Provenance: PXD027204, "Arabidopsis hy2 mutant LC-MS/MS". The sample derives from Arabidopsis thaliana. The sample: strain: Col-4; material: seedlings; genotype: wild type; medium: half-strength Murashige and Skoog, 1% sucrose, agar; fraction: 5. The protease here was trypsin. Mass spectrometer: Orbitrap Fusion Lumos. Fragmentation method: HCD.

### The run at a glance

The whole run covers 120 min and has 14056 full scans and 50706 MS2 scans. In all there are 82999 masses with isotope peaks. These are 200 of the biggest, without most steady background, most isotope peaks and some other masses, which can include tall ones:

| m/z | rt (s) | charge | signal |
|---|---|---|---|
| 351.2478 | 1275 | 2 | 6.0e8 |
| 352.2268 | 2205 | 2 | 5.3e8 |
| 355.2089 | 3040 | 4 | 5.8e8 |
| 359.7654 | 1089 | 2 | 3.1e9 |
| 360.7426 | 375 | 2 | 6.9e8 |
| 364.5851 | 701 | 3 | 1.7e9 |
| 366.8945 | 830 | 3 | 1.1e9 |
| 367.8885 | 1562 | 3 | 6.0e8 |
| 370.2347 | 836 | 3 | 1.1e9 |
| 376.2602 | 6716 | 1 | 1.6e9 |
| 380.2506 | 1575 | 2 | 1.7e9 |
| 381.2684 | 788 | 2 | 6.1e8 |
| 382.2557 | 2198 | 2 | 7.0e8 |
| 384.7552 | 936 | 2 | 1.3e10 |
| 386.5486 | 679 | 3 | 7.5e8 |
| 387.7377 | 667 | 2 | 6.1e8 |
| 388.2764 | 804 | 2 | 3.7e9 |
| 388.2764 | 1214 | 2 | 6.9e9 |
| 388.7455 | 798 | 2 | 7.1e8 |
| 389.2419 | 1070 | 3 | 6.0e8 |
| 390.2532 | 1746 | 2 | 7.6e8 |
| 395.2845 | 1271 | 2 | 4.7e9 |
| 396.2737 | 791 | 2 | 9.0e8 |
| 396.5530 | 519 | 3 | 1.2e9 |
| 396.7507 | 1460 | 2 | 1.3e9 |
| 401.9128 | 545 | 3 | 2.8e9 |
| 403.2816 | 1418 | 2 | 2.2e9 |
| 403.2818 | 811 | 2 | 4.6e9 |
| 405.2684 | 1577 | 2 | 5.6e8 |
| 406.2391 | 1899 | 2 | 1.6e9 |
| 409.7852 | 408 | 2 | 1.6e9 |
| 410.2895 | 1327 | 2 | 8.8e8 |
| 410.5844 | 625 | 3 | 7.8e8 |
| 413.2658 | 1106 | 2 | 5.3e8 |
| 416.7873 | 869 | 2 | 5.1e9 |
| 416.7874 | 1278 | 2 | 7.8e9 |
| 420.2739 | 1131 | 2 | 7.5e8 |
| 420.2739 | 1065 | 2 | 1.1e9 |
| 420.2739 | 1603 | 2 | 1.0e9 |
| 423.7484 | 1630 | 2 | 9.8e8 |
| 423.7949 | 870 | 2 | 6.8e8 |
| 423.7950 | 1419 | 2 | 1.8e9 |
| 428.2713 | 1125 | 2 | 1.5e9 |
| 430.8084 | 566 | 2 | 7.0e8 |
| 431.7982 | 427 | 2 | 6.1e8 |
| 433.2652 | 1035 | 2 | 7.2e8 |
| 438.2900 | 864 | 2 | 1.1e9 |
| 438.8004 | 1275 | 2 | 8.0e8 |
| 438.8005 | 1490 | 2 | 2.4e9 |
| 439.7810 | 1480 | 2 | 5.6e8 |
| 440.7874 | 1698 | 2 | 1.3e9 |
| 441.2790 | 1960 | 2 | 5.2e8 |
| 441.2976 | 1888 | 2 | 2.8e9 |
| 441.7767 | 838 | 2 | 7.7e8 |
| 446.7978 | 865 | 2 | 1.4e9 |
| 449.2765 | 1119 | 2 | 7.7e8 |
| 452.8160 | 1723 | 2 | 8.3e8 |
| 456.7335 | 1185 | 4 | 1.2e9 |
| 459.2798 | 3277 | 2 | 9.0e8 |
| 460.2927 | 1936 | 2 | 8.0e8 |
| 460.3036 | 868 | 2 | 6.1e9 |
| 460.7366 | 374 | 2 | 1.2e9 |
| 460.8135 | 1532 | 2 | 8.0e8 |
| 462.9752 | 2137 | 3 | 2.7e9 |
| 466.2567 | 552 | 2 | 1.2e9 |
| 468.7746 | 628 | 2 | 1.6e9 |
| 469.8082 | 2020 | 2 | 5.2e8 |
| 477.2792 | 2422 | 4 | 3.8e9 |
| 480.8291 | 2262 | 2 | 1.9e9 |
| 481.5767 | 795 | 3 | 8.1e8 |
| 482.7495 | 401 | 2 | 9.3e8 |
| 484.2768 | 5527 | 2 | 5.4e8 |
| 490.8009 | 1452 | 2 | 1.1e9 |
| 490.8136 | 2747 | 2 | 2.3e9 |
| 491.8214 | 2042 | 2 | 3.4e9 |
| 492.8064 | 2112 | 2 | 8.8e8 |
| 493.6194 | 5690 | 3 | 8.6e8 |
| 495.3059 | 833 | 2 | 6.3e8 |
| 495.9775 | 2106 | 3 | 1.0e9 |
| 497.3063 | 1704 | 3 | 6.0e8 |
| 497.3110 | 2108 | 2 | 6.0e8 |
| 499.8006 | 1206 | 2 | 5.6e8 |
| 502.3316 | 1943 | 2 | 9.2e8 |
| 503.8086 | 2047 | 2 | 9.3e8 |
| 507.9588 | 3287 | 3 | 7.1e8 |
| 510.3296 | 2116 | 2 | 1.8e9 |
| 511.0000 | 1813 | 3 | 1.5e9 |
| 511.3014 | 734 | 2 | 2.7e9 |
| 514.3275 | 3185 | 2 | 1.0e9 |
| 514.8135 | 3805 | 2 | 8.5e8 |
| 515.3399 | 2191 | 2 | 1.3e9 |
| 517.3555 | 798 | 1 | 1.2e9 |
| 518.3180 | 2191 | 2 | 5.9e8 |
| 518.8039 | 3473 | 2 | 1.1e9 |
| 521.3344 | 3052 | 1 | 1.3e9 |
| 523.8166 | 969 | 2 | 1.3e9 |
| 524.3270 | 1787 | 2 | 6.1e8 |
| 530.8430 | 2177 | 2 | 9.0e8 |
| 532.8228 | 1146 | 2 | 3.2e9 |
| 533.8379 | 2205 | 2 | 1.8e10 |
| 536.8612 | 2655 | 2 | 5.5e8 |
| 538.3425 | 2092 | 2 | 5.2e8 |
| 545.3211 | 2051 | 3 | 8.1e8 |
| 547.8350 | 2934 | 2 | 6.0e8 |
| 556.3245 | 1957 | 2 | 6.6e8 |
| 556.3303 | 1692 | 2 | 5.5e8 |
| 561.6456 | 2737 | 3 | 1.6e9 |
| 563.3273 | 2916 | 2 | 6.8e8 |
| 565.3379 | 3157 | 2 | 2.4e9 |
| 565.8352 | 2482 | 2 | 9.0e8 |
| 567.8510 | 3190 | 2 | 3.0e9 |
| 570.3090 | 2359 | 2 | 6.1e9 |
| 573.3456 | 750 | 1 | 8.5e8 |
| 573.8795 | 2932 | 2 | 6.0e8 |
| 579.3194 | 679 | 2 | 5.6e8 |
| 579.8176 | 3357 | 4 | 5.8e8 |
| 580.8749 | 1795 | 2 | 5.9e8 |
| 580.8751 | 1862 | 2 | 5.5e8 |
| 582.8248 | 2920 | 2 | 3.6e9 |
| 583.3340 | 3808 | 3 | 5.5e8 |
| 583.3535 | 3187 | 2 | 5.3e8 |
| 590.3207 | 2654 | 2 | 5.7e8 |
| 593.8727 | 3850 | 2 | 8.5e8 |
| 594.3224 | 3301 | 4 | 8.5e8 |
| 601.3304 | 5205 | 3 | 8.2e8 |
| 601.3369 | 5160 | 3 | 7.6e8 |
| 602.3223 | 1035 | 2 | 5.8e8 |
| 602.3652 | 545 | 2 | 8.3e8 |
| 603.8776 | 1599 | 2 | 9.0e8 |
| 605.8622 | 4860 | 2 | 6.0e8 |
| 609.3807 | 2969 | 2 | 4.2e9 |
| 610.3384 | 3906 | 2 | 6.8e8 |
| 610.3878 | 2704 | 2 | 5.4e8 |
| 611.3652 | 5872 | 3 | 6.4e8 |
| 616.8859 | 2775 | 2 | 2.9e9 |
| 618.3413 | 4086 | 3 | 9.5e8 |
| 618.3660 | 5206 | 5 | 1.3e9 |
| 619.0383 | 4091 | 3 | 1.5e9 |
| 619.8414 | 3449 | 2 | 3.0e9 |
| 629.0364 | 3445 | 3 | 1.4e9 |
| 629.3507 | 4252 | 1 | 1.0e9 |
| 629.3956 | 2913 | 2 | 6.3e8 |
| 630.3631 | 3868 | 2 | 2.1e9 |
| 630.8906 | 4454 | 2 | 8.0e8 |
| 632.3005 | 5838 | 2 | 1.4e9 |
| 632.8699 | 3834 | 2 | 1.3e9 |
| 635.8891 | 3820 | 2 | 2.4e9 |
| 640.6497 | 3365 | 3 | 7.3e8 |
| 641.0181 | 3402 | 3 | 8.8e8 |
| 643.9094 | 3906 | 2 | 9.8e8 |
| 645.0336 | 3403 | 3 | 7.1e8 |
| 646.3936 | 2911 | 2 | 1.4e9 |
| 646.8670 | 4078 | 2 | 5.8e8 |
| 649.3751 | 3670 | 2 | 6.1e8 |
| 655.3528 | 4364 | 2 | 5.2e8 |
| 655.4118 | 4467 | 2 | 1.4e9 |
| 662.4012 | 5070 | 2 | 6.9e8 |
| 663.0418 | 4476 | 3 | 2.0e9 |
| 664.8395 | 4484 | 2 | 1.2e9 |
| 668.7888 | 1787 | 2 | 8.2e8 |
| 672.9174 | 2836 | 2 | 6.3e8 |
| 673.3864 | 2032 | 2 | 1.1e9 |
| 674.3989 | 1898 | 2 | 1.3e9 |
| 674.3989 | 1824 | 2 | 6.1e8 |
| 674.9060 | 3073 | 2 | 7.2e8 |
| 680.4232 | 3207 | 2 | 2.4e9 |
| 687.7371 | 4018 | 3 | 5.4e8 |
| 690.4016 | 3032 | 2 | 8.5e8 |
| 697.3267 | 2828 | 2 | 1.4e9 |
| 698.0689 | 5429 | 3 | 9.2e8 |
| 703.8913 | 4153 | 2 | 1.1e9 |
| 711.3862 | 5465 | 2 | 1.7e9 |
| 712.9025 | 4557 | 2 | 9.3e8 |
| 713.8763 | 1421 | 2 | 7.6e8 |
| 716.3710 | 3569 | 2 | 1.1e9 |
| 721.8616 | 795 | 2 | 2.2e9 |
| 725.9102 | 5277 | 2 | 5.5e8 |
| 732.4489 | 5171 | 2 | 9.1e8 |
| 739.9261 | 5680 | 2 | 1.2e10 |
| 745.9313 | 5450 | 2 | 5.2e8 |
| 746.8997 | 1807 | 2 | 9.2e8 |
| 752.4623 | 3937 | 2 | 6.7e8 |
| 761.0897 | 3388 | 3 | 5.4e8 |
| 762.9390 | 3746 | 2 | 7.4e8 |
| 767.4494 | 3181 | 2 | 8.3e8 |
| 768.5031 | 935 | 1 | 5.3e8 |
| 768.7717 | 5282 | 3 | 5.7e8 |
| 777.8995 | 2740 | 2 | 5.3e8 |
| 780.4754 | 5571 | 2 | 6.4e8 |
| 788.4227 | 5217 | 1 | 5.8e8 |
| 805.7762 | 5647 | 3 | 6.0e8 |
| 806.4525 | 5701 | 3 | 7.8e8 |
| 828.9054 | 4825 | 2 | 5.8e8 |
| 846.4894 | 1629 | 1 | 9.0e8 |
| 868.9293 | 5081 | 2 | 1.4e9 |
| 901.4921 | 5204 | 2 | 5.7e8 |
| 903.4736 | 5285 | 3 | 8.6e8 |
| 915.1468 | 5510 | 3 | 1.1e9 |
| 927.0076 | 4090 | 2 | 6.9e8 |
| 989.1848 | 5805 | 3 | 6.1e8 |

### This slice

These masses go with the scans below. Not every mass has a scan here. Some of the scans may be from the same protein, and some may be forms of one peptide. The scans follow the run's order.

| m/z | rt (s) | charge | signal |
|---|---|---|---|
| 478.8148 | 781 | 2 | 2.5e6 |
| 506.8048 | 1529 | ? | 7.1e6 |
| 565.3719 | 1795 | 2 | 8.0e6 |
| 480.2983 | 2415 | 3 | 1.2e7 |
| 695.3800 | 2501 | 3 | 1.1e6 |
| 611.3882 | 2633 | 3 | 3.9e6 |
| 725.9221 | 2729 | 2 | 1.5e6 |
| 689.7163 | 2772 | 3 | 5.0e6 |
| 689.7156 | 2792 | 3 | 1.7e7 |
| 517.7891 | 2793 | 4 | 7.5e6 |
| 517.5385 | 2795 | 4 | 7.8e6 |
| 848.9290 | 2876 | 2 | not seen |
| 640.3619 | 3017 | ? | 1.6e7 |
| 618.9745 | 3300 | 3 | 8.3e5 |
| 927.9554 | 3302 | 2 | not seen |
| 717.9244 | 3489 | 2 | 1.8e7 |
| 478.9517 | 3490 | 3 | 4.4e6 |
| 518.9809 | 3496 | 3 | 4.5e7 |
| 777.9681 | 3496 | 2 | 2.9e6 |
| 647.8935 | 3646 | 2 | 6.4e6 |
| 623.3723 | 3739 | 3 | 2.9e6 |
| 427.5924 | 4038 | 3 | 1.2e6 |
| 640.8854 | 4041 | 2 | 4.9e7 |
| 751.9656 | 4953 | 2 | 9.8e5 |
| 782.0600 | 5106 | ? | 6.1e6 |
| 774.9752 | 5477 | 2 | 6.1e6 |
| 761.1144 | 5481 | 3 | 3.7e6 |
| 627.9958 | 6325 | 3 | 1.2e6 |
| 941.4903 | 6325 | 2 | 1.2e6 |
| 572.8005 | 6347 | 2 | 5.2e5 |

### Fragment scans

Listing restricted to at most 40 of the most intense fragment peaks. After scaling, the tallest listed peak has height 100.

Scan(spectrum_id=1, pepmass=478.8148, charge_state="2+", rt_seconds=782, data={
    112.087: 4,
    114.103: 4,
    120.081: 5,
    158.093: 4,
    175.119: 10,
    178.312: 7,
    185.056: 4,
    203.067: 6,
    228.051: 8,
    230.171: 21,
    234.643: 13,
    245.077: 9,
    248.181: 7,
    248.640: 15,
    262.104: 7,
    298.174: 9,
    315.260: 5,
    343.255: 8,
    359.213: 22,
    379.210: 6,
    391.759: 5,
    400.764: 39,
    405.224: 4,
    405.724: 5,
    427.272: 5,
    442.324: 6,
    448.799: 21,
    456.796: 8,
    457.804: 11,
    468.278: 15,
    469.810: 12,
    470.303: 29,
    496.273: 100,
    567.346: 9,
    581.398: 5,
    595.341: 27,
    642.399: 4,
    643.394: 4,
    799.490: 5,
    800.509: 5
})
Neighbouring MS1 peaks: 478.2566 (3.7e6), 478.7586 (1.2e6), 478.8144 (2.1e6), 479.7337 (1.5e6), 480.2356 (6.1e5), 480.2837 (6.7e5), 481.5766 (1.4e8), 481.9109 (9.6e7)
Interpretation: no peptide assigned

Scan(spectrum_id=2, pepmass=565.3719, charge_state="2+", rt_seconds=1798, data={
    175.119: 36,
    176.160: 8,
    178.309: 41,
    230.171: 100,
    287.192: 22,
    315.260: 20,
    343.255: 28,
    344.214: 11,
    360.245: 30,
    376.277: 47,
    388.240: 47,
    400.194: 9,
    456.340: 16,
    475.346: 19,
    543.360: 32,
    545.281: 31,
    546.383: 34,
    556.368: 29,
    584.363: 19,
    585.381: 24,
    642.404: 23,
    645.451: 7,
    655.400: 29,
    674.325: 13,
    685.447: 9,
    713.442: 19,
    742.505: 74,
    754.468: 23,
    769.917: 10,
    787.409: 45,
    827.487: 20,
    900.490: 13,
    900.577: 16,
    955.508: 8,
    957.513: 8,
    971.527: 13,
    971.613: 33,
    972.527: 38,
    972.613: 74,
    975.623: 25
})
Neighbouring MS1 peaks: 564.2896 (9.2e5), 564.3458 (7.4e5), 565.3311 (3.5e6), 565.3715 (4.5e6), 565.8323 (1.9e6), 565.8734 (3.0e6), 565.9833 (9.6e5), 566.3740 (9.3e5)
Interpretation: [+229.1629]-GTPVAVK[+229.1629]
Estimated confidence: very likely, 90%
Other possibilities: none
From: Serine/threonine-protein kinase VIK (VIK, Q9XI87) (or a close relative)
Identified fragments: 376.28 -> y1 | 475.35 -> y2 | 546.38 -> y3 | 645.45 -> y4 | 742.51 -> y5 | 287.19 -> b1 | 388.24 -> b2 | 584.36 -> b4 | 655.40 -> b5 | 754.47 -> b6 | 360.25 -> a2 | 556.37 -> p-H2O++ | 230.17 -> intact tag
Apparently also in the isolation window: [+229.1629]-ILEGANQR (2+), giving 175.12 -> y1 | 456.34 -> b2 | 545.28 -> y5 | 585.38 -> b3 | 642.40 -> b4 | 674.33 -> y6 | 713.44 -> b5 | 787.41 -> y7 | 827.49 -> b6

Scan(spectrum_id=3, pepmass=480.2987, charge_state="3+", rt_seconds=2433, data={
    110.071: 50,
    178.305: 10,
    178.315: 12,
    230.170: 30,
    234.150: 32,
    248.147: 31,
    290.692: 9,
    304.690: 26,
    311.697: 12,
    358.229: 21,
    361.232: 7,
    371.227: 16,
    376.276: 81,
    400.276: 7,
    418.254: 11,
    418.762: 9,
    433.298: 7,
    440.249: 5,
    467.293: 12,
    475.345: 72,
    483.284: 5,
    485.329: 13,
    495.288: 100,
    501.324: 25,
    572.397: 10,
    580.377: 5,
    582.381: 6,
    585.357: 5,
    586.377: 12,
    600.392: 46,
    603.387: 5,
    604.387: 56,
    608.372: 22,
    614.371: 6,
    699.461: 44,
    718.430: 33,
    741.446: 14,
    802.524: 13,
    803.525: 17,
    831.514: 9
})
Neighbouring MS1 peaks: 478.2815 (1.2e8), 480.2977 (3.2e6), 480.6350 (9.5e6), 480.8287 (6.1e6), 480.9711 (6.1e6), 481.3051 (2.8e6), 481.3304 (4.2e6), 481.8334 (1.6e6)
Interpretation: [+229.1629]-QHLINEVK[+229.1629]
Estimated confidence: toss-up, 50%
Other possibilities: [+229.1629]-QHLLNEVK[+229.1629] [toss-up, 50%]
From: T-complex protein 1 subunit zeta 1 (CCT6A, Q9M888) (or a close relative)
Identified fragments for the first candidate: 376.28 -> y1 | 475.35 -> y2 | 604.39 -> y3 | 718.43 -> y4 | 831.51 -> y5 | 358.23 -> b1 | 495.29 -> b2 | 248.15 -> b2++ | 608.37 -> b3 | 304.69 -> b3++ | 361.23 -> b4++ | 418.25 -> b5++ | 586.38 -> y3-H2O | 467.29 -> a2 | 580.38 -> a3 | 110.07 -> H immonium | 230.17 -> intact tag

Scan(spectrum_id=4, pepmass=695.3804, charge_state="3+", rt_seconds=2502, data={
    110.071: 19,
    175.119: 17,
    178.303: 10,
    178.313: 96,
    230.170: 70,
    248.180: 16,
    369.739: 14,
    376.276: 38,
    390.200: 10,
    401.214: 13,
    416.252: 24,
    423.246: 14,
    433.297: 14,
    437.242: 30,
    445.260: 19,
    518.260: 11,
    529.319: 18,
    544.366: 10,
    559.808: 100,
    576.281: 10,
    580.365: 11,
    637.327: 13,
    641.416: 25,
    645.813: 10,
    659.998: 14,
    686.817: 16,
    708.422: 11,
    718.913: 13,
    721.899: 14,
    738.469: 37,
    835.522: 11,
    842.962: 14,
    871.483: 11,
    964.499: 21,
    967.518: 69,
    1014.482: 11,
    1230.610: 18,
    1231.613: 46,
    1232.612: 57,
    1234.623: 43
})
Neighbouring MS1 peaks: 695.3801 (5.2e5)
Interpretation: [+229.1629]-TNPPPHM[+15.9949]MPPPPPAK[+229.1629] picked at isotope +1
Estimated confidence: toss-up, 60%
Other possibilities: [+229.1629]-TNPPPHMM[+15.9949]PPPPPAK[+229.1629] picked at isotope +1 [long shot, 35%]
From: Clathrin light chain 1 (At2g20760, Q9SKU1)
Identified fragments for the first candidate: 376.28 -> y1 | 544.37 -> y3 | 641.42 -> y4 | 738.47 -> y5 | 369.74 -> y5++ | 835.52 -> y6 | 445.26 -> b2 | 437.24 -> b6++ | 576.28 -> b8++ | 110.07 -> H immonium | 230.17 -> intact tag

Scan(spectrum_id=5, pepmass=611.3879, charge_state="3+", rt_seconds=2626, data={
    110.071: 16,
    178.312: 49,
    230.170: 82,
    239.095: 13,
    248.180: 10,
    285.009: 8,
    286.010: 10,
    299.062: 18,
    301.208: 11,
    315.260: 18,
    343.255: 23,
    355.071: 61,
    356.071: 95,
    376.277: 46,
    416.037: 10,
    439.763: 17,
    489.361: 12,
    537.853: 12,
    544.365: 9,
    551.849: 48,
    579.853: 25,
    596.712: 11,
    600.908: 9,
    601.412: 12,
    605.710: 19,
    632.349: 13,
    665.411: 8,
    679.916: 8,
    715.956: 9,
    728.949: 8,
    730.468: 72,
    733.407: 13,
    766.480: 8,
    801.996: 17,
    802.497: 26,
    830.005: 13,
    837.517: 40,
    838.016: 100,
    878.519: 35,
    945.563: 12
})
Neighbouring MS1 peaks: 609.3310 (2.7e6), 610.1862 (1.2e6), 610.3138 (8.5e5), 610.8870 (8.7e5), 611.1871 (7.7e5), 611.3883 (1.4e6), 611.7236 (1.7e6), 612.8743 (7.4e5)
Interpretation: [+229.1629]-ATTELK[+229.1629]PSAVK[+229.1629]
Estimated confidence: near certain, 99%
Other possibilities: none
From: hypothetical protein (AT9943_LOCUS9299, A0A7G2EFV0)
Identified fragments: 376.28 -> y1 | 730.47 -> y5 | 544.37 -> y6++ | 600.91 -> y7++ | 715.96 -> y9++ | 766.48 -> y10++ | 301.21 -> b1 | 632.35 -> b4 | 551.85 -> b6++ | 728.95 -> b10++ | 605.71 -> p-NH3+++ | 230.17 -> intact tag | 601.41 -> y7++ 13C

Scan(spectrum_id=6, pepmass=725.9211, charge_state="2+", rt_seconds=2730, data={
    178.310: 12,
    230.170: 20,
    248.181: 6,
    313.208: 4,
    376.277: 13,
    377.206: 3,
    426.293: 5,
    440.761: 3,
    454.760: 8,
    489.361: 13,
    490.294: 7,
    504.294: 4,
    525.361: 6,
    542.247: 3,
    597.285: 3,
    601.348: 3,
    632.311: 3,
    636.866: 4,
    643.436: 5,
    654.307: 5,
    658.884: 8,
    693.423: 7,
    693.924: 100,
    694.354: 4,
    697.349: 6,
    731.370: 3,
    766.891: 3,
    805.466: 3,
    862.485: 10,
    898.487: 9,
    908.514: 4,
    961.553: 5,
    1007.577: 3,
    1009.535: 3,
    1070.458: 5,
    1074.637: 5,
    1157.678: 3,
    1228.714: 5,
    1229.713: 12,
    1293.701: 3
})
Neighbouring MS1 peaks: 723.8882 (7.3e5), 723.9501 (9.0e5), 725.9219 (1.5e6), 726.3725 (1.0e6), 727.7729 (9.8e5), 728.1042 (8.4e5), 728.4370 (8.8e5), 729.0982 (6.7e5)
Interpretation: [+229.1629]-M[+15.9949]LVGGSGDIK[+229.1629]
Estimated confidence: near certain, 99%
Other possibilities: none
From: T-complex protein 1 subunit zeta 1 (CCT6A, Q9M888) (or a close relative)
Identified fragments: 376.28 -> y1 | 489.36 -> y2 | 805.47 -> y6 | 862.49 -> y7 | 961.55 -> y8 | 1074.64 -> y9 | 377.21 -> b1 | 490.29 -> b2 | 426.29 -> b2-CH4SO | 525.36 -> b3-CH4SO | 898.49 -> b8-CH4SO | 693.92 -> p-CH4SO++ | 230.17 -> intact tag

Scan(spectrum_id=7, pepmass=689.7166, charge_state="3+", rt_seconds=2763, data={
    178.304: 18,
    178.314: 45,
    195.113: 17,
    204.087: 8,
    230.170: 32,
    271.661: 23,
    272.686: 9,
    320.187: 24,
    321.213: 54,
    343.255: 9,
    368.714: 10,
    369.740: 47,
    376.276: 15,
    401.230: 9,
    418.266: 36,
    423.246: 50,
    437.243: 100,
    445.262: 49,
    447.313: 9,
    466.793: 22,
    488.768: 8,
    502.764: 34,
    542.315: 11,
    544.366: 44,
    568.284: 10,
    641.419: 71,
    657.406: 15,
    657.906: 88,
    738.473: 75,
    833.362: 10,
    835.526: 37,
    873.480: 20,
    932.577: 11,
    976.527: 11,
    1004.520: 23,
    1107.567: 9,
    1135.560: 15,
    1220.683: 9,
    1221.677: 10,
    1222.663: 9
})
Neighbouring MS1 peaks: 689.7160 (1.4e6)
Interpretation: [+229.1629]-TNPPPHMMPPPPPAK[+229.1629]
Estimated confidence: near certain, 99%
Other possibilities: none
From: Clathrin light chain 1 (At2g20760, Q9SKU1)
Identified fragments: 376.28 -> y1 | 447.31 -> y2 | 544.37 -> y3 | 272.69 -> y3++ | 641.42 -> y4 | 321.21 -> y4++ | 738.47 -> y5 | 369.74 -> y5++ | 835.53 -> y6 | 418.27 -> y6++ | 932.58 -> y7 | 466.79 -> y7++ | 445.26 -> b2 | 542.32 -> b3 | 873.48 -> b6 | 437.24 -> b6++ | 1004.52 -> b7 | 502.76 -> b7++ | 1135.56 -> b8 | 568.28 -> b8++ | 976.53 -> a7 | 1107.57 -> a8 | 195.11 -> internal-PP | 230.17 -> intact tag

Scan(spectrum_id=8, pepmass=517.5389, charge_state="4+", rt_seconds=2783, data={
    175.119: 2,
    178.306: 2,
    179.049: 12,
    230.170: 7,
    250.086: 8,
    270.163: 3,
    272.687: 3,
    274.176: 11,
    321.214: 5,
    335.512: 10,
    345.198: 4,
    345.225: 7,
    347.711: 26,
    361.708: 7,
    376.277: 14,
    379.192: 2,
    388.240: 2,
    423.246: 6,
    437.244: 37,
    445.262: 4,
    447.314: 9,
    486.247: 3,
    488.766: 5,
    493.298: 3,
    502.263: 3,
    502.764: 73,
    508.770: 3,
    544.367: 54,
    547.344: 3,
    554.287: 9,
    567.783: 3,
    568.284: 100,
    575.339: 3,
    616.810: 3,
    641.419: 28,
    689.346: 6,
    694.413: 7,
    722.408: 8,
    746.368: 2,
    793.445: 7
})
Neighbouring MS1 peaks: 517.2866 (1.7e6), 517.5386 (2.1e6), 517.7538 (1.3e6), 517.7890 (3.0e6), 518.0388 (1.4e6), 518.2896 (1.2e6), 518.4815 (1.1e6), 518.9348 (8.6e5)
Same neutral mass as scan 7, at another charge and at about the same time. Recurring here: that scan's b7++, b8++, y1, y2, y3, y3++, y4 and y4++.
Interpretation: [+229.1629]-TNPPPHMMPPPPPAK[+229.1629]
Estimated confidence: near certain, 99%
Other possibilities: none
From: Clathrin light chain 1 (At2g20760, Q9SKU1)
Identified fragments: 376.28 -> y1 | 447.31 -> y2 | 544.37 -> y3 | 272.69 -> y3++ | 641.42 -> y4 | 321.21 -> y4++ | 445.26 -> b2 | 437.24 -> b6++ | 502.76 -> b7++ | 568.28 -> b8++ | 616.81 -> b9++ | 230.17 -> intact tag

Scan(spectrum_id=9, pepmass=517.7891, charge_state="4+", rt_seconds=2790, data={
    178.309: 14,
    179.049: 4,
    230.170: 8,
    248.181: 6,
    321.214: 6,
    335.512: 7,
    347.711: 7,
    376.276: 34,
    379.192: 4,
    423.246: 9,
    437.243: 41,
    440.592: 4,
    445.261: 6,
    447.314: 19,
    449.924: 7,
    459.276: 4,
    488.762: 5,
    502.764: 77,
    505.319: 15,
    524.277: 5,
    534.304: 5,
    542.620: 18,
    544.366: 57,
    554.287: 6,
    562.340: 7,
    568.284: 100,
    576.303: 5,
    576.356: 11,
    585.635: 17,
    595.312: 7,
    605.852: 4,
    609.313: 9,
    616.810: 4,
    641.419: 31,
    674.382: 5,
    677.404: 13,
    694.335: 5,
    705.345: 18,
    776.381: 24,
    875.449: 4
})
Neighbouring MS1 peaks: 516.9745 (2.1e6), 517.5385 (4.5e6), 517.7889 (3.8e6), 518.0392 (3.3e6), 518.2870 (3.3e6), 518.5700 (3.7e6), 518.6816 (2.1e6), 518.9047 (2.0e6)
Interpretation: [+229.1629]-TNPPPHMMPPPPPAK[+229.1629] picked at isotope +1
Estimated confidence: near certain, 99%
Other possibilities: none
From: Clathrin light chain 1 (At2g20760, Q9SKU1)
Identified fragments: 376.28 -> y1 | 447.31 -> y2 | 544.37 -> y3 | 641.42 -> y4 | 321.21 -> y4++ | 445.26 -> b2 | 437.24 -> b6++ | 502.76 -> b7++ | 568.28 -> b8++ | 616.81 -> b9++ | 705.35 -> b11-NH3++ | 230.17 -> intact tag

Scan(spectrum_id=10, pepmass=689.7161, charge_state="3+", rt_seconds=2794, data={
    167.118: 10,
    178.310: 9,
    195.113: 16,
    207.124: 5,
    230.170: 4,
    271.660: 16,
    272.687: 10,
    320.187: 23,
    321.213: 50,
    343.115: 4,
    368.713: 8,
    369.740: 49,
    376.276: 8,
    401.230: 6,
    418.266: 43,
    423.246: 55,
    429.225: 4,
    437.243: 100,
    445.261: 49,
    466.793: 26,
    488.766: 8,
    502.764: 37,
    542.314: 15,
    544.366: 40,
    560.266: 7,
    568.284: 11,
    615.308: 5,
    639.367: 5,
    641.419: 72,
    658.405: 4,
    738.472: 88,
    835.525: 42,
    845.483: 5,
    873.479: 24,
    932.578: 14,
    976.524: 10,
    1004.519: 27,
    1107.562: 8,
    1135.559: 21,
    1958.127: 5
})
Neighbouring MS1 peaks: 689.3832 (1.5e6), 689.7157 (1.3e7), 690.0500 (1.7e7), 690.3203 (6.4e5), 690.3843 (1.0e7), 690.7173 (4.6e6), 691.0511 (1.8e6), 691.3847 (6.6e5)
Same neutral mass as scan 8, at another charge and at about the same time. Recurring here: that scan's b6++, b7++, b8++, y1, y3, y3++, y4 and y4++.
Interpretation: [+229.1629]-TNPPPHMMPPPPPAK[+229.1629]
Estimated confidence: near certain, 99%
Other possibilities: none
From: Clathrin light chain 1 (At2g20760, Q9SKU1)
Identified fragments: 376.28 -> y1 | 544.37 -> y3 | 272.69 -> y3++ | 641.42 -> y4 | 321.21 -> y4++ | 738.47 -> y5 | 369.74 -> y5++ | 835.53 -> y6 | 418.27 -> y6++ | 932.58 -> y7 | 466.79 -> y7++ | 445.26 -> b2 | 542.31 -> b3 | 639.37 -> b4 | 873.48 -> b6 | 437.24 -> b6++ | 1004.52 -> b7 | 502.76 -> b7++ | 1135.56 -> b8 | 568.28 -> b8++ | 845.48 -> a6 | 976.52 -> a7 | 1107.56 -> a8 | 167.12 -> internal-PP-CO | 195.11 -> internal-PP | 429.23 -> internal-PPPH | 560.27 -> internal-PPPHM | 230.17 -> intact tag

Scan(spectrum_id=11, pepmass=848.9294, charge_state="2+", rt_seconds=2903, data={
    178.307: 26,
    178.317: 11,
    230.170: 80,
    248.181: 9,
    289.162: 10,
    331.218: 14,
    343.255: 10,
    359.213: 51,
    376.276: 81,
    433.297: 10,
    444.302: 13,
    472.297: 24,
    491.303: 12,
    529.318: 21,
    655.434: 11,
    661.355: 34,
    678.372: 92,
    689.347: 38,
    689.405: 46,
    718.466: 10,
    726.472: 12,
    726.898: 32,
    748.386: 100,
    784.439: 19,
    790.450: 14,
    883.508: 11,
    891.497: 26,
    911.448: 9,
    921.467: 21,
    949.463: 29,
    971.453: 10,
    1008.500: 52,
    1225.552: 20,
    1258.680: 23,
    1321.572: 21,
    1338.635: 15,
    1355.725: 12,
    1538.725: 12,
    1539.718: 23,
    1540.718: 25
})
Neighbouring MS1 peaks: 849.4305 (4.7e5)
Interpretation: [+229.1629]-EIGC[+57.0215]PYPC[+57.0215]DK[+229.1629]
Estimated confidence: near certain, 99%
Other possibilities: none
From: Pectin acetylesterase 9 (PAE9, B9DFR3)
Identified fragments: 376.28 -> y1 | 491.30 -> y2 | 748.39 -> y4 | 911.45 -> y5 | 1008.50 -> y6 | 1225.55 -> y8 | 1338.64 -> y9 | 359.21 -> b1 | 472.30 -> b2 | 529.32 -> b3 | 689.35 -> b4 | 949.46 -> b6 | 1321.57 -> b9 | 331.22 -> a1 | 444.30 -> a2 | 661.36 -> a4 | 921.47 -> a6 | 230.17 -> intact tag

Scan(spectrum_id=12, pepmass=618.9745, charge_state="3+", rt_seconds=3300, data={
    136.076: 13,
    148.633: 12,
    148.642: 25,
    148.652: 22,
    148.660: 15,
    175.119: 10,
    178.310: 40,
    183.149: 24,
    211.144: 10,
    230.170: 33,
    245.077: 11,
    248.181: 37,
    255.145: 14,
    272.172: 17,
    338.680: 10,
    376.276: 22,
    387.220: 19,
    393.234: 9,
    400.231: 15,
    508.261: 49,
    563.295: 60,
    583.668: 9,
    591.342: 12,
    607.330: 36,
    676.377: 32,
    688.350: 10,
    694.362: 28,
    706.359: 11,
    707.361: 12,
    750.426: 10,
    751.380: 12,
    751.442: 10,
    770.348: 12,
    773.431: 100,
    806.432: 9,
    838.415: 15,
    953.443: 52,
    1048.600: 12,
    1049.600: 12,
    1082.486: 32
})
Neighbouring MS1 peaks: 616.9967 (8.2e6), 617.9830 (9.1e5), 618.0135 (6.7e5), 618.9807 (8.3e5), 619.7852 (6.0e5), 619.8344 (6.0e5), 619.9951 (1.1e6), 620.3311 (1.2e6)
Interpretation: [+229.1629]-YDVSGSDEPIYQPR
Estimated confidence: near certain, 99%
Other possibilities: none
From: J domain-containing protein (At3g57340, A0A384L618)
Identified fragments: 175.12 -> y1 | 272.17 -> y2 | 400.23 -> y3 | 563.30 -> y4 | 676.38 -> y5 | 773.43 -> y6 | 387.22 -> y6++ | 393.23 -> b1 | 508.26 -> b2 | 607.33 -> b3 | 694.36 -> b4 | 751.38 -> b5 | 838.42 -> b6 | 953.44 -> b7 | 1082.49 -> b8 | 255.15 -> y2-NH3 | 183.15 -> internal-PI-CO | 211.14 -> internal-PI | 245.08 -> internal-DE | 136.08 -> Y immonium | 230.17 -> intact tag

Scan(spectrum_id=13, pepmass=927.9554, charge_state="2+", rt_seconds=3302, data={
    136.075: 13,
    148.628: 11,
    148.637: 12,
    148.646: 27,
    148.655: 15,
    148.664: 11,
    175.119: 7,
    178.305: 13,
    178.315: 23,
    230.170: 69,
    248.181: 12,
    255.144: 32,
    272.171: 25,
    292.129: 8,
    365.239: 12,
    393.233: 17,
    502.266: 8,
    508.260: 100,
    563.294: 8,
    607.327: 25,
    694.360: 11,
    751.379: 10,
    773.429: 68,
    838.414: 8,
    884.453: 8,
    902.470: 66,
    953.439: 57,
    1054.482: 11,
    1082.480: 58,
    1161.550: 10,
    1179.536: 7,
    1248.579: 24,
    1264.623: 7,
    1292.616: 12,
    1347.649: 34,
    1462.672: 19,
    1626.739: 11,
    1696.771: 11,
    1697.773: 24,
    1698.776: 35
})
Same neutral mass as scan 12, at another charge and at about the same time. Recurring here: scan 12's b5, b6, b7, b8, y1, y2, y4 and y6.
Interpretation: [+229.1629]-YDVSGSDEPIYQPR
Estimated confidence: near certain, 99%
Other possibilities: none
From: J domain-containing protein (At3g57340, A0A384L618)
Identified fragments: 175.12 -> y1 | 272.17 -> y2 | 563.29 -> y4 | 773.43 -> y6 | 902.47 -> y7 | 1161.55 -> y10 | 1248.58 -> y11 | 1347.65 -> y12 | 1462.67 -> y13 | 393.23 -> b1 | 508.26 -> b2 | 607.33 -> b3 | 694.36 -> b4 | 751.38 -> b5 | 838.41 -> b6 | 953.44 -> b7 | 1082.48 -> b8 | 1179.54 -> b9 | 1292.62 -> b10 | 255.14 -> y2-NH3 | 884.45 -> y7-H2O | 365.24 -> a1 | 1054.48 -> a8 | 1264.62 -> a10 | 292.13 -> internal-YQ | 502.27 -> internal-PIYQ | 136.08 -> Y immonium | 230.17 -> intact tag

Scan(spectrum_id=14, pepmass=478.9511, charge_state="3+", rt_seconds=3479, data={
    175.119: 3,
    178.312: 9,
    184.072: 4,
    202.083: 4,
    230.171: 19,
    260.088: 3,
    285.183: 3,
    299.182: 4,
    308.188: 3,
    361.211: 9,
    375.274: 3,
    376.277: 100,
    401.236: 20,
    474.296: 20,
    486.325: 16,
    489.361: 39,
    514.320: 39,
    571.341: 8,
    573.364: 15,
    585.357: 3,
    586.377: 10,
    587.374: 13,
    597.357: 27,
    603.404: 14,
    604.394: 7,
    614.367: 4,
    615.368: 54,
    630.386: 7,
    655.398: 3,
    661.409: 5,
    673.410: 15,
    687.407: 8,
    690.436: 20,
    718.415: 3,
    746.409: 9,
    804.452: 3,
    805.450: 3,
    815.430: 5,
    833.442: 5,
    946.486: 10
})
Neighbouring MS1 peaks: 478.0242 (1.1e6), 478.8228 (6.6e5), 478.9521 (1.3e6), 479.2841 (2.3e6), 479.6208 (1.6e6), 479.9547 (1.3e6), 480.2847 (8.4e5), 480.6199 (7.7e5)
Relative to scan 6, the neutral mass is about 16.00 Da lighter. The peaks in common include scan 6's y1 and y2. Moved by the same mass: that scan's b1 to 361.21, b2 to 474.30.
Interpretation: [+229.1629]-MLVGGSGDIK[+229.1629]
Estimated confidence: near certain, 99%
Other possibilities: none
From: T-complex protein 1 subunit zeta 1 (CCT6A, Q9M888) (or a close relative)
Identified fragments: 376.28 -> y1 | 489.36 -> y2 | 661.41 -> y4 | 361.21 -> b1 | 474.30 -> b2 | 573.36 -> b3 | 630.39 -> b4 | 687.41 -> b5 | 946.49 -> b8 | 586.38 -> y3-H2O | 184.07 -> internal-GGS-H2O | 202.08 -> internal-GGS | 260.09 -> internal-SGD | 230.17 -> intact tag

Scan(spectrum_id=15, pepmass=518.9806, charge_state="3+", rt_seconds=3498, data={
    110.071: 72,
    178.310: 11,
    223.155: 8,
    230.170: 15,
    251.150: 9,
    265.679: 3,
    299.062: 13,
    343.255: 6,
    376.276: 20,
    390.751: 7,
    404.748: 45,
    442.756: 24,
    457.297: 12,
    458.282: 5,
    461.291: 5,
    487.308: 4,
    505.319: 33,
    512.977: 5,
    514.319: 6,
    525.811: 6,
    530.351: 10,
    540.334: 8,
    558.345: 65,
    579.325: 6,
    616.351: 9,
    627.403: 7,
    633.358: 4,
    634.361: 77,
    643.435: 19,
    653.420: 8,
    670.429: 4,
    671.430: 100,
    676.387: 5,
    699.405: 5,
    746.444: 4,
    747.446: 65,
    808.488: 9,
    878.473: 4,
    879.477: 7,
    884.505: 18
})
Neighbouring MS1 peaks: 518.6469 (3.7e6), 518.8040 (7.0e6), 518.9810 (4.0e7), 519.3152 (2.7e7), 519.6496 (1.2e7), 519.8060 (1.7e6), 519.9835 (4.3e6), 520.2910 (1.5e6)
Interpretation: [+229.1629]-LNTIHLEEK[+229.1629]
Estimated confidence: near certain, 99%
Other possibilities: none
From: Clathrin light chain 1 (At2g20760, Q9SKU1)
Identified fragments: 376.28 -> y1 | 505.32 -> y2 | 634.36 -> y3 | 747.45 -> y4 | 884.51 -> y5 | 442.76 -> y5++ | 343.26 -> b1 | 457.30 -> b2 | 558.35 -> b3 | 671.43 -> b4 | 808.49 -> b5 | 404.75 -> b5++ | 461.29 -> b6++ | 525.81 -> b7++ | 487.31 -> y2-H2O | 616.35 -> y3-H2O | 540.33 -> b3-H2O | 653.42 -> b4-H2O | 530.35 -> a3 | 643.44 -> a4 | 512.98 -> p-H2O+++ | 223.16 -> internal-IH-CO | 251.15 -> internal-IH | 110.07 -> H immonium | 230.17 -> intact tag

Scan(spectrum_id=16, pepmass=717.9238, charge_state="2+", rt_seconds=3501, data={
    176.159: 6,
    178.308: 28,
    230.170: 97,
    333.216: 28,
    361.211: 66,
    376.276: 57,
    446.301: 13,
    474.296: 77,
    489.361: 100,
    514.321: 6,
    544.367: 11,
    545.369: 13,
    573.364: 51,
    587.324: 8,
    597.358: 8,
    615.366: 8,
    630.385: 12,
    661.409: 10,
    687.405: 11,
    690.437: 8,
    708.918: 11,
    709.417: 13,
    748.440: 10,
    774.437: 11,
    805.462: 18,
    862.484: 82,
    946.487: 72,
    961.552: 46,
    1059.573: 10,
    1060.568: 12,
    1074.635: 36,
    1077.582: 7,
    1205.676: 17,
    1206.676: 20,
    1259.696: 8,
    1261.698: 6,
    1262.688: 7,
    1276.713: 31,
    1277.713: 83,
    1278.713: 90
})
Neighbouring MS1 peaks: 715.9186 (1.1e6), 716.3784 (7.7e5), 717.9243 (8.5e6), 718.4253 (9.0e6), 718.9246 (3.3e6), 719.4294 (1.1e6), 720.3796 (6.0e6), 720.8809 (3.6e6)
Same neutral mass as scan 14, in a different charge state and at about the same time. Shared peaks include that scan's b2, b3, b4, b5, b8, y1, y2 and y4.
Interpretation: [+229.1629]-MLVGGSGDIK[+229.1629]
Estimated confidence: near certain, 99%
Other possibilities: none
From: T-complex protein 1 subunit zeta 1 (CCT6A, Q9M888) (or a close relative)
Identified fragments: 376.28 -> y1 | 489.36 -> y2 | 661.41 -> y4 | 748.44 -> y5 | 805.46 -> y6 | 862.48 -> y7 | 961.55 -> y8 | 1074.64 -> y9 | 361.21 -> b1 | 474.30 -> b2 | 573.36 -> b3 | 630.39 -> b4 | 687.41 -> b5 | 774.44 -> b6 | 946.49 -> b8 | 1059.57 -> b9 | 333.22 -> a1 | 446.30 -> a2 | 545.37 -> a3 | 708.92 -> p-H2O++ | 709.42 -> p-NH3++ | 230.17 -> intact tag | 1060.57 -> b9 13C

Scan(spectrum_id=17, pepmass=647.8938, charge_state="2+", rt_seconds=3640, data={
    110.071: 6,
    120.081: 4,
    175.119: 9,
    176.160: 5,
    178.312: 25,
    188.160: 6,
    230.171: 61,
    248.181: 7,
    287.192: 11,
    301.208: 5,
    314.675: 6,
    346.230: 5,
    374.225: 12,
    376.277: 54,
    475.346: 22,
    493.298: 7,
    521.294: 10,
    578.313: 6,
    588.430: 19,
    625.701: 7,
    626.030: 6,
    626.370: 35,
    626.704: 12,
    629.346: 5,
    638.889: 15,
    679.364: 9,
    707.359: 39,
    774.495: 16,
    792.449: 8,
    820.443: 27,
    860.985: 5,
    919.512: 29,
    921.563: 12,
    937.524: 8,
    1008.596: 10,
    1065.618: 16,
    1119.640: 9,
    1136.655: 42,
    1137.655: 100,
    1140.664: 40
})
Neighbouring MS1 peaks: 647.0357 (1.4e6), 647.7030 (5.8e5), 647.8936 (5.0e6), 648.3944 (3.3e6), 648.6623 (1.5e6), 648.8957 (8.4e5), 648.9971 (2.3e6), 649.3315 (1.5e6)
Interpretation: [+229.1629]-GSFGEIVK[+229.1629]
Estimated confidence: near certain, 99%
Other possibilities: none
From: Serine/threonine-protein kinase VIK (VIK, Q9XI87)
Identified fragments: 376.28 -> y1 | 475.35 -> y2 | 588.43 -> y3 | 774.50 -> y5 | 921.56 -> y6 | 1008.60 -> y7 | 287.19 -> b1 | 374.23 -> b2 | 521.29 -> b3 | 578.31 -> b4 | 707.36 -> b5 | 820.44 -> b6 | 919.51 -> b7 | 346.23 -> a2 | 493.30 -> a3 | 679.36 -> a5 | 792.45 -> a6 | 638.89 -> p-H2O++ | 120.08 -> F immonium | 230.17 -> intact tag

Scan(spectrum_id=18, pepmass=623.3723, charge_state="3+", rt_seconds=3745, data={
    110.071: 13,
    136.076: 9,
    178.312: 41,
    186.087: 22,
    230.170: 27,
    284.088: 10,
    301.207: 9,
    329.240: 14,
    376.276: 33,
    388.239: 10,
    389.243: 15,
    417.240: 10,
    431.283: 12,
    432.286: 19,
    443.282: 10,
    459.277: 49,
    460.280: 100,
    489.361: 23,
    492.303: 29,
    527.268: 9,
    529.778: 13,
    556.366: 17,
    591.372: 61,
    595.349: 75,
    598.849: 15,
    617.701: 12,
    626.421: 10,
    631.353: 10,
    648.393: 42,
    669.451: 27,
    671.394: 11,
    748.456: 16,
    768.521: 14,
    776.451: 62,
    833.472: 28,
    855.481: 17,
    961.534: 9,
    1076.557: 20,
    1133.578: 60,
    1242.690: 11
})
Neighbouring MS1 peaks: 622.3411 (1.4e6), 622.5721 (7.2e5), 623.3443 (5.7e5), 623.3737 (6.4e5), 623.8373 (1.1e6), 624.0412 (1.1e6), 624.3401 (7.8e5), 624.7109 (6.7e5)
Interpretation: [+229.1629]-NVLLVNSSADHLK[+229.1629]
Estimated confidence: near certain, 98%
Other possibilities: none
From: Serine/threonine-protein kinase VIK (VIK, Q9XI87)
Identified fragments: 376.28 -> y1 | 489.36 -> y2 | 626.42 -> y3 | 443.28 -> b2 | 556.37 -> b3 | 669.45 -> b4 | 768.52 -> b5 | 1242.69 -> b10 | 617.70 -> p-NH3+++ | 110.07 -> H immonium | 230.17 -> intact tag

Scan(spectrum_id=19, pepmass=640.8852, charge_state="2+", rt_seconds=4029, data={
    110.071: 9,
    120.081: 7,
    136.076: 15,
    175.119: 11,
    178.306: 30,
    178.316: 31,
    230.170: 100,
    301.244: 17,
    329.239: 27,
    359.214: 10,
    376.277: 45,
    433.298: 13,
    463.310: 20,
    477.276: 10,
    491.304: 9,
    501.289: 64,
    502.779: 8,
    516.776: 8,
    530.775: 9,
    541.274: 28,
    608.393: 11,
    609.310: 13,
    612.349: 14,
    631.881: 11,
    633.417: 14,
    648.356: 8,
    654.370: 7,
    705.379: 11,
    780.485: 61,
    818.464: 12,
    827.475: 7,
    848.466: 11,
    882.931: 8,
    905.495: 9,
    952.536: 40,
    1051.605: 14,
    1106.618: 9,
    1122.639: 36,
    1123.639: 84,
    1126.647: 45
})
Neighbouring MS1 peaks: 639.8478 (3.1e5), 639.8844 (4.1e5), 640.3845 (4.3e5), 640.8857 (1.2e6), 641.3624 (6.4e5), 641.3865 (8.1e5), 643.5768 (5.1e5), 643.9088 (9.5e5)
Interpretation: [+229.1629]-VGDFGLSK[+229.1629]
Estimated confidence: near certain, 99%
Other possibilities: none
From: Serine/threonine-protein kinase VIK (VIK, Q9XI87) (or a close relative)
Identified fragments: 376.28 -> y1 | 463.31 -> y2 | 633.42 -> y4 | 780.49 -> y5 | 952.54 -> y7 | 329.24 -> b1 | 501.29 -> b3 | 648.36 -> b4 | 705.38 -> b5 | 818.46 -> b6 | 905.50 -> b7 | 301.24 -> a1 | 631.88 -> p-H2O++ | 120.08 -> F immonium | 230.17 -> intact tag

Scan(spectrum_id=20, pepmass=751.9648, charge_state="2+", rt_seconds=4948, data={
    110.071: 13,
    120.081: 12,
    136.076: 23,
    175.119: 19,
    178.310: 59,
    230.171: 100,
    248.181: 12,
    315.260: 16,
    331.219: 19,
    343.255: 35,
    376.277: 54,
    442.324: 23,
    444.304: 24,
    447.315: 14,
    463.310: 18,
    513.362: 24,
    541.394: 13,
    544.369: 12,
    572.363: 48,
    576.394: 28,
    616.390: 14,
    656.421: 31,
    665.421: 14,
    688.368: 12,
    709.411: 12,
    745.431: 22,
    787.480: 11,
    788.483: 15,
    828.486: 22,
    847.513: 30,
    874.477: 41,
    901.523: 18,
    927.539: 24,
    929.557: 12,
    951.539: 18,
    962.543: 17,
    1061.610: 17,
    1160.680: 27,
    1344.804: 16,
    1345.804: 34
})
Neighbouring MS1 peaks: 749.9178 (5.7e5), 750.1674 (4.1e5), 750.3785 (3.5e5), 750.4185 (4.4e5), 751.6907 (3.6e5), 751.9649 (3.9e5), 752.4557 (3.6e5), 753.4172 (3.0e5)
Interpretation: [+229.1629]-IVVDGVDISK[+229.1629]
Estimated confidence: near certain, 99%
Other possibilities: none
From: ABC transporter C family member 10 (ABCC10, Q9LYS2)
Identified fragments: 376.28 -> y1 | 463.31 -> y2 | 576.39 -> y3 | 847.51 -> y6 | 962.54 -> y7 | 1061.61 -> y8 | 1160.68 -> y9 | 343.26 -> b1 | 442.32 -> b2 | 541.39 -> b3 | 656.42 -> b4 | 927.54 -> b7 | 315.26 -> a1 | 230.17 -> intact tag

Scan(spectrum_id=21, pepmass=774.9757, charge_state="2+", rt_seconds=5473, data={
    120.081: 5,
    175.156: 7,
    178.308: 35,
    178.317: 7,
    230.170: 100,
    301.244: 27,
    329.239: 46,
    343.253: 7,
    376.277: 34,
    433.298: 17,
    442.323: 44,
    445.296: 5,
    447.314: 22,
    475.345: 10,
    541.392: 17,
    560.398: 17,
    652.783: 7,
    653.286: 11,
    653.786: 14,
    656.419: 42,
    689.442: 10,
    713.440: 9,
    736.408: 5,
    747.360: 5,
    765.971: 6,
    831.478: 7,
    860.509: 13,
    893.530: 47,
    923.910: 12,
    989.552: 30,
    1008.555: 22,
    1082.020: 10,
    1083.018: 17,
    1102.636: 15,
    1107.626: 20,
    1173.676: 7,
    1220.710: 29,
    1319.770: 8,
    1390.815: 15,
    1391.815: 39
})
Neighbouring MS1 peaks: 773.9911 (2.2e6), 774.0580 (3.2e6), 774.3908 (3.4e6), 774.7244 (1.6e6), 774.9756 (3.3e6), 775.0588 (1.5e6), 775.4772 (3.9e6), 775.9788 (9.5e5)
Interpretation: [+229.1629]-VLVDGFEIAK[+229.1629]
Estimated confidence: near certain, 99%
Other possibilities: none
From: T-complex protein 1 subunit zeta 1 (CCT6A, Q9M888) (or a close relative)
Identified fragments: 376.28 -> y1 | 447.31 -> y2 | 560.40 -> y3 | 689.44 -> y4 | 893.53 -> y6 | 1008.56 -> y7 | 1107.63 -> y8 | 1220.71 -> y9 | 329.24 -> b1 | 442.32 -> b2 | 541.39 -> b3 | 656.42 -> b4 | 713.44 -> b5 | 860.51 -> b6 | 989.55 -> b7 | 1102.64 -> b8 | 1173.68 -> b9 | 301.24 -> a1 | 765.97 -> p-H2O++ | 120.08 -> F immonium | 230.17 -> intact tag

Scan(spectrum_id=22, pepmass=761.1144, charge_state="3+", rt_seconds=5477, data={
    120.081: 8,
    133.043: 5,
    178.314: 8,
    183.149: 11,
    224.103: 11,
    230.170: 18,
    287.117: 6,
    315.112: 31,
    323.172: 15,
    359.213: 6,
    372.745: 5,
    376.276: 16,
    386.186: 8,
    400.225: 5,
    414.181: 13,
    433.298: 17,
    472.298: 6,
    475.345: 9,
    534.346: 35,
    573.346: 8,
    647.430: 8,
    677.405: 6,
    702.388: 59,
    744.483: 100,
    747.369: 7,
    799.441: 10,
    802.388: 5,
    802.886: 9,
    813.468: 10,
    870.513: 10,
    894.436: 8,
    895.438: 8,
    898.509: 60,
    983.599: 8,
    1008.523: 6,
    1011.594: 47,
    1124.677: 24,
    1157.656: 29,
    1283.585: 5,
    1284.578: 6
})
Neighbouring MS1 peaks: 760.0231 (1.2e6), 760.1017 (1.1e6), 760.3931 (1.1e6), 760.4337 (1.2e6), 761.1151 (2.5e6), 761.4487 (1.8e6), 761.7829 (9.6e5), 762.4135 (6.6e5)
Interpretation: [+229.1629]-ELTEPVIIPGC[+57.0215]VPITGK[+229.1629]
Estimated confidence: near certain, 99%
Other possibilities: none
From: UDP-glycosyltransferase 72B3 (UGT72B3, Q9LNI1)
Identified fragments: 376.28 -> y1 | 433.30 -> y2 | 534.35 -> y3 | 647.43 -> y4 | 744.48 -> y5 | 372.75 -> y5++ | 1157.66 -> y9 | 359.21 -> b1 | 472.30 -> b2 | 573.35 -> b3 | 702.39 -> b4 | 799.44 -> b5 | 898.51 -> b6 | 1011.59 -> b7 | 1124.68 -> b8 | 870.51 -> a6 | 983.60 -> a7 | 315.11 -> internal-PGC[+57.0215] | 414.18 -> internal-PGC[+57.0215]V | 133.04 -> C(cam) immonium | 230.17 -> intact tag

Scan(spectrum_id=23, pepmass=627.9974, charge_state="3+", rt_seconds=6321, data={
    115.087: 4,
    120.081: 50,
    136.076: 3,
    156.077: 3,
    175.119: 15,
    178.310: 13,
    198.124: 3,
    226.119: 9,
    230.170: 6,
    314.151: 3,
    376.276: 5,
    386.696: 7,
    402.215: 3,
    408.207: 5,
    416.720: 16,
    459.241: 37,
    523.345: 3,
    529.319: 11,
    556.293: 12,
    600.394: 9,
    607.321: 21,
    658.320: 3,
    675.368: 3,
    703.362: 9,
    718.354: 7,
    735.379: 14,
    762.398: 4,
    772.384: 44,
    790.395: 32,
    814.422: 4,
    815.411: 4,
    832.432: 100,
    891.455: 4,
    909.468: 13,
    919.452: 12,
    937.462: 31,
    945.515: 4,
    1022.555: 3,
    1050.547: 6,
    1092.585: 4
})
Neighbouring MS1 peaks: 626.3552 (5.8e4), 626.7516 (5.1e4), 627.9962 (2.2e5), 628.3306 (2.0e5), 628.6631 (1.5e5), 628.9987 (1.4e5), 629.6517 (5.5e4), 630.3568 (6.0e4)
Interpretation: [+229.1629]-NDPFSFLPQGFLDR
Estimated confidence: near certain, 99%
Other possibilities: none
From: UDP-glycosyltransferase 72B3 (UGT72B3, Q9LNI1)
Identified fragments: 175.12 -> y1 | 607.32 -> y5 | 735.38 -> y6 | 832.43 -> y7 | 416.72 -> y7++ | 945.52 -> y8 | 1092.59 -> y9 | 459.24 -> b2 | 556.29 -> b3 | 703.36 -> b4 | 790.40 -> b5 | 937.46 -> b6 | 1050.55 -> b7 | 718.35 -> y6-NH3 | 814.42 -> y7-H2O | 815.41 -> y7-NH3 | 408.21 -> y7-NH3++ | 772.38 -> b5-H2O | 919.45 -> b6-H2O | 675.37 -> a4 | 762.40 -> a5 | 909.47 -> a6 | 1022.56 -> a7 | 198.12 -> internal-PQ-CO | 226.12 -> internal-PQ | 658.32 -> internal-PQGFLD | 120.08 -> F immonium | 230.17 -> intact tag

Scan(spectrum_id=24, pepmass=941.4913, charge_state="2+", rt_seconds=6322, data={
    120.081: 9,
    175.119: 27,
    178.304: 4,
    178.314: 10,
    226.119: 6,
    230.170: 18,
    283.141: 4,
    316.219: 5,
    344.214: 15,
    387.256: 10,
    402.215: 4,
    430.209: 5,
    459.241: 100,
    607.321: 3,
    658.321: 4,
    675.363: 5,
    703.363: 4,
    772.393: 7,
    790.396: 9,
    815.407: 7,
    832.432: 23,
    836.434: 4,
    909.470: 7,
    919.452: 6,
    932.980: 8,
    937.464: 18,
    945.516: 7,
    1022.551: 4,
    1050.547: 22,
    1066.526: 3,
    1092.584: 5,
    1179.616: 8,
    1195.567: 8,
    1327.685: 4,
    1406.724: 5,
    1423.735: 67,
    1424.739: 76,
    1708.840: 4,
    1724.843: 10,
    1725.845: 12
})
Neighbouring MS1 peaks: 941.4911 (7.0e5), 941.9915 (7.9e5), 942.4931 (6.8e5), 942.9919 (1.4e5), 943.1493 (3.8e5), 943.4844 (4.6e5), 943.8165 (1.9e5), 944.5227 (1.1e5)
Same neutral mass as scan 23, in a different charge state and at about the same time. Shared peaks include scan 23's b5, b6, b7, y1, y5, y7, y8 and y9.
Interpretation: [+229.1629]-NDPFSFLPQGFLDR
Estimated confidence: near certain, 99%
Other possibilities: none
From: UDP-glycosyltransferase 72B3 (UGT72B3, Q9LNI1)
Identified fragments: 175.12 -> y1 | 607.32 -> y5 | 832.43 -> y7 | 945.52 -> y8 | 1092.58 -> y9 | 1179.62 -> y10 | 1423.74 -> y12 | 344.21 -> b1 | 459.24 -> b2 | 703.36 -> b4 | 790.40 -> b5 | 937.46 -> b6 | 1050.55 -> b7 | 815.41 -> y7-NH3 | 1406.72 -> y12-NH3 | 919.45 -> b6-H2O | 316.22 -> a1 | 675.36 -> a4 | 909.47 -> a6 | 1022.55 -> a7 | 932.98 -> p-NH3++ | 226.12 -> internal-PQ | 283.14 -> internal-PQG | 430.21 -> internal-PQGF | 658.32 -> internal-PQGFLD | 120.08 -> F immonium | 230.17 -> intact tag | 1424.74 -> y12 13C

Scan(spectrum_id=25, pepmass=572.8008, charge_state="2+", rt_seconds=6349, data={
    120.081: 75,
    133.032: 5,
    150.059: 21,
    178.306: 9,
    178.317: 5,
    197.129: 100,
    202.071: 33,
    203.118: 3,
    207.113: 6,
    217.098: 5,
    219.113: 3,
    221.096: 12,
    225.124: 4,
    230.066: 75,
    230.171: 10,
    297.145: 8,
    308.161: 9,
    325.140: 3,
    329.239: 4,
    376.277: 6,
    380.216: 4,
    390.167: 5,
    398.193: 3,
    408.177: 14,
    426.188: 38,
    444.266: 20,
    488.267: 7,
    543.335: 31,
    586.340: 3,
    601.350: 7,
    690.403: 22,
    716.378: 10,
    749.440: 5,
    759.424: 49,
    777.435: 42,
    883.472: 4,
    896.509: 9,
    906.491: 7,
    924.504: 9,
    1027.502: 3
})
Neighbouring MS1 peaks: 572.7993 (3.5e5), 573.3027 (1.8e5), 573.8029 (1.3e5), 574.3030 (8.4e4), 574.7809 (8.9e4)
Interpretation: [+229.1629]-VDVFSFAM
Estimated confidence: near certain, 99%
Other possibilities: none
From: Serine/threonine-protein kinase VIK (VIK, Q9XI87)
Identified fragments: 150.06 -> y1 | 221.10 -> y2 | 329.24 -> b1 | 444.27 -> b2 | 543.34 -> b3 | 690.40 -> b4 | 777.44 -> b5 | 924.50 -> b6 | 759.42 -> b5-H2O | 906.49 -> b6-H2O | 749.44 -> a5 | 896.51 -> a6 | 219.11 -> internal-FA | 120.08 -> F immonium | 230.17 -> intact tag

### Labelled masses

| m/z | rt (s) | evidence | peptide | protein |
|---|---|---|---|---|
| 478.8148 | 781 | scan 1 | unknown | - |
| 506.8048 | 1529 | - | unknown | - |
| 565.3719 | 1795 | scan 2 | [+229.1629]-GTPVAVK[+229.1629] | VIK (or a close relative) |
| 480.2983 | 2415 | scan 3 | [+229.1629]-QHLINEVK[+229.1629] (I or L uncertain) | CCT6A (or a close relative) |
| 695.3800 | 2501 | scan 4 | [+229.1629]-TNPPPHM[+15.9949]MPPPPPAK[+229.1629] picked at isotope +1 (site uncertain) | At2g20760 |
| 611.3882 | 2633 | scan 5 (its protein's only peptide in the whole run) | [+229.1629]-ATTELK[+229.1629]PSAVK[+229.1629] | hypothetical protein (A0A7G2EFV0) (rests on one peptide) |
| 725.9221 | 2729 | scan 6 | [+229.1629]-M[+15.9949]LVGGSGDIK[+229.1629] | CCT6A (or a close relative) |
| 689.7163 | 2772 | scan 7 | [+229.1629]-TNPPPHMMPPPPPAK[+229.1629] | At2g20760 |
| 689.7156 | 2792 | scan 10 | [+229.1629]-TNPPPHMMPPPPPAK[+229.1629] | At2g20760 |
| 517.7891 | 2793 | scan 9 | [+229.1629]-TNPPPHMMPPPPPAK[+229.1629] picked at isotope +1 | At2g20760 |
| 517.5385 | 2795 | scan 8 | [+229.1629]-TNPPPHMMPPPPPAK[+229.1629] | At2g20760 |
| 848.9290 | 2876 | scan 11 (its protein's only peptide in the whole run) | [+229.1629]-EIGC[+57.0215]PYPC[+57.0215]DK[+229.1629] | PAE9 (rests on one peptide) |
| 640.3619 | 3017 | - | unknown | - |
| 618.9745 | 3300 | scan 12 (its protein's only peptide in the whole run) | [+229.1629]-YDVSGSDEPIYQPR | J domain-containing protein (A0A384L618) (rests on one peptide) |
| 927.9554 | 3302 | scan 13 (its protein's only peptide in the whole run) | [+229.1629]-YDVSGSDEPIYQPR | J domain-containing protein (A0A384L618) (rests on one peptide) |
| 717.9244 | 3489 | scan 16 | [+229.1629]-MLVGGSGDIK[+229.1629] | CCT6A (or a close relative) |
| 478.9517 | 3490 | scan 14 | [+229.1629]-MLVGGSGDIK[+229.1629] | CCT6A (or a close relative) |
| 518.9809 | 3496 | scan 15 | [+229.1629]-LNTIHLEEK[+229.1629] | At2g20760 |
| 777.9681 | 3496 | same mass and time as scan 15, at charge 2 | [+229.1629]-LNTIHLEEK[+229.1629] | At2g20760 |
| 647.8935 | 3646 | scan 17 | [+229.1629]-GSFGEIVK[+229.1629] | VIK |
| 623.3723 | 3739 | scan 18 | [+229.1629]-NVLLVNSSADHLK[+229.1629] | VIK |
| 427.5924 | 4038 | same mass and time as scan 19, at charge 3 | [+229.1629]-VGDFGLSK[+229.1629] | VIK (or a close relative) |
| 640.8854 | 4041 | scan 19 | [+229.1629]-VGDFGLSK[+229.1629] | VIK (or a close relative) |
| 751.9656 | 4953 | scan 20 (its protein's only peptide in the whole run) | [+229.1629]-IVVDGVDISK[+229.1629] | ABCC10 (rests on one peptide) |
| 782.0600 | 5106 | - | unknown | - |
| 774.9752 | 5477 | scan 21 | [+229.1629]-VLVDGFEIAK[+229.1629] | CCT6A (or a close relative) |
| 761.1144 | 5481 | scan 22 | [+229.1629]-ELTEPVIIPGC[+57.0215]VPITGK[+229.1629] | UGT72B3 |
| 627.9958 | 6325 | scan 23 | [+229.1629]-NDPFSFLPQGFLDR | UGT72B3 |
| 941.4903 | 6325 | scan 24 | [+229.1629]-NDPFSFLPQGFLDR | UGT72B3 |
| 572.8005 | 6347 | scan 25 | [+229.1629]-VDVFSFAM | VIK |

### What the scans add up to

- Scans 2, 17, 18, 19 and 25: 5 peptides of Serine/threonine-protein kinase VIK (VIK, Q9XI87). These scans cover residues 171-178, 183-189, 290-310 and 347-354 of its 438 residues. 2 of the peptides could also come from a close relative.
- Scans 3, 6, 14, 16 and 21: 3 peptides of T-complex protein 1 subunit zeta 1 (CCT6A, Q9M888). These scans cover residues 45-54, 117-126 and 423-430 of its 535 residues. Each could also come from a close relative.
- Scans 4, 7, 8, 9, 10 and 15: 2 peptides of Clathrin light chain 1 (At2g20760, Q9SKU1). These scans cover residues 117-125 and 240-254 of its 338 residues.
- Scans 22, 23 and 24: 2 peptides of UDP-glycosyltransferase 72B3 (UGT72B3, Q9LNI1). These scans cover residues 164-180 and 322-335 of its 481 residues.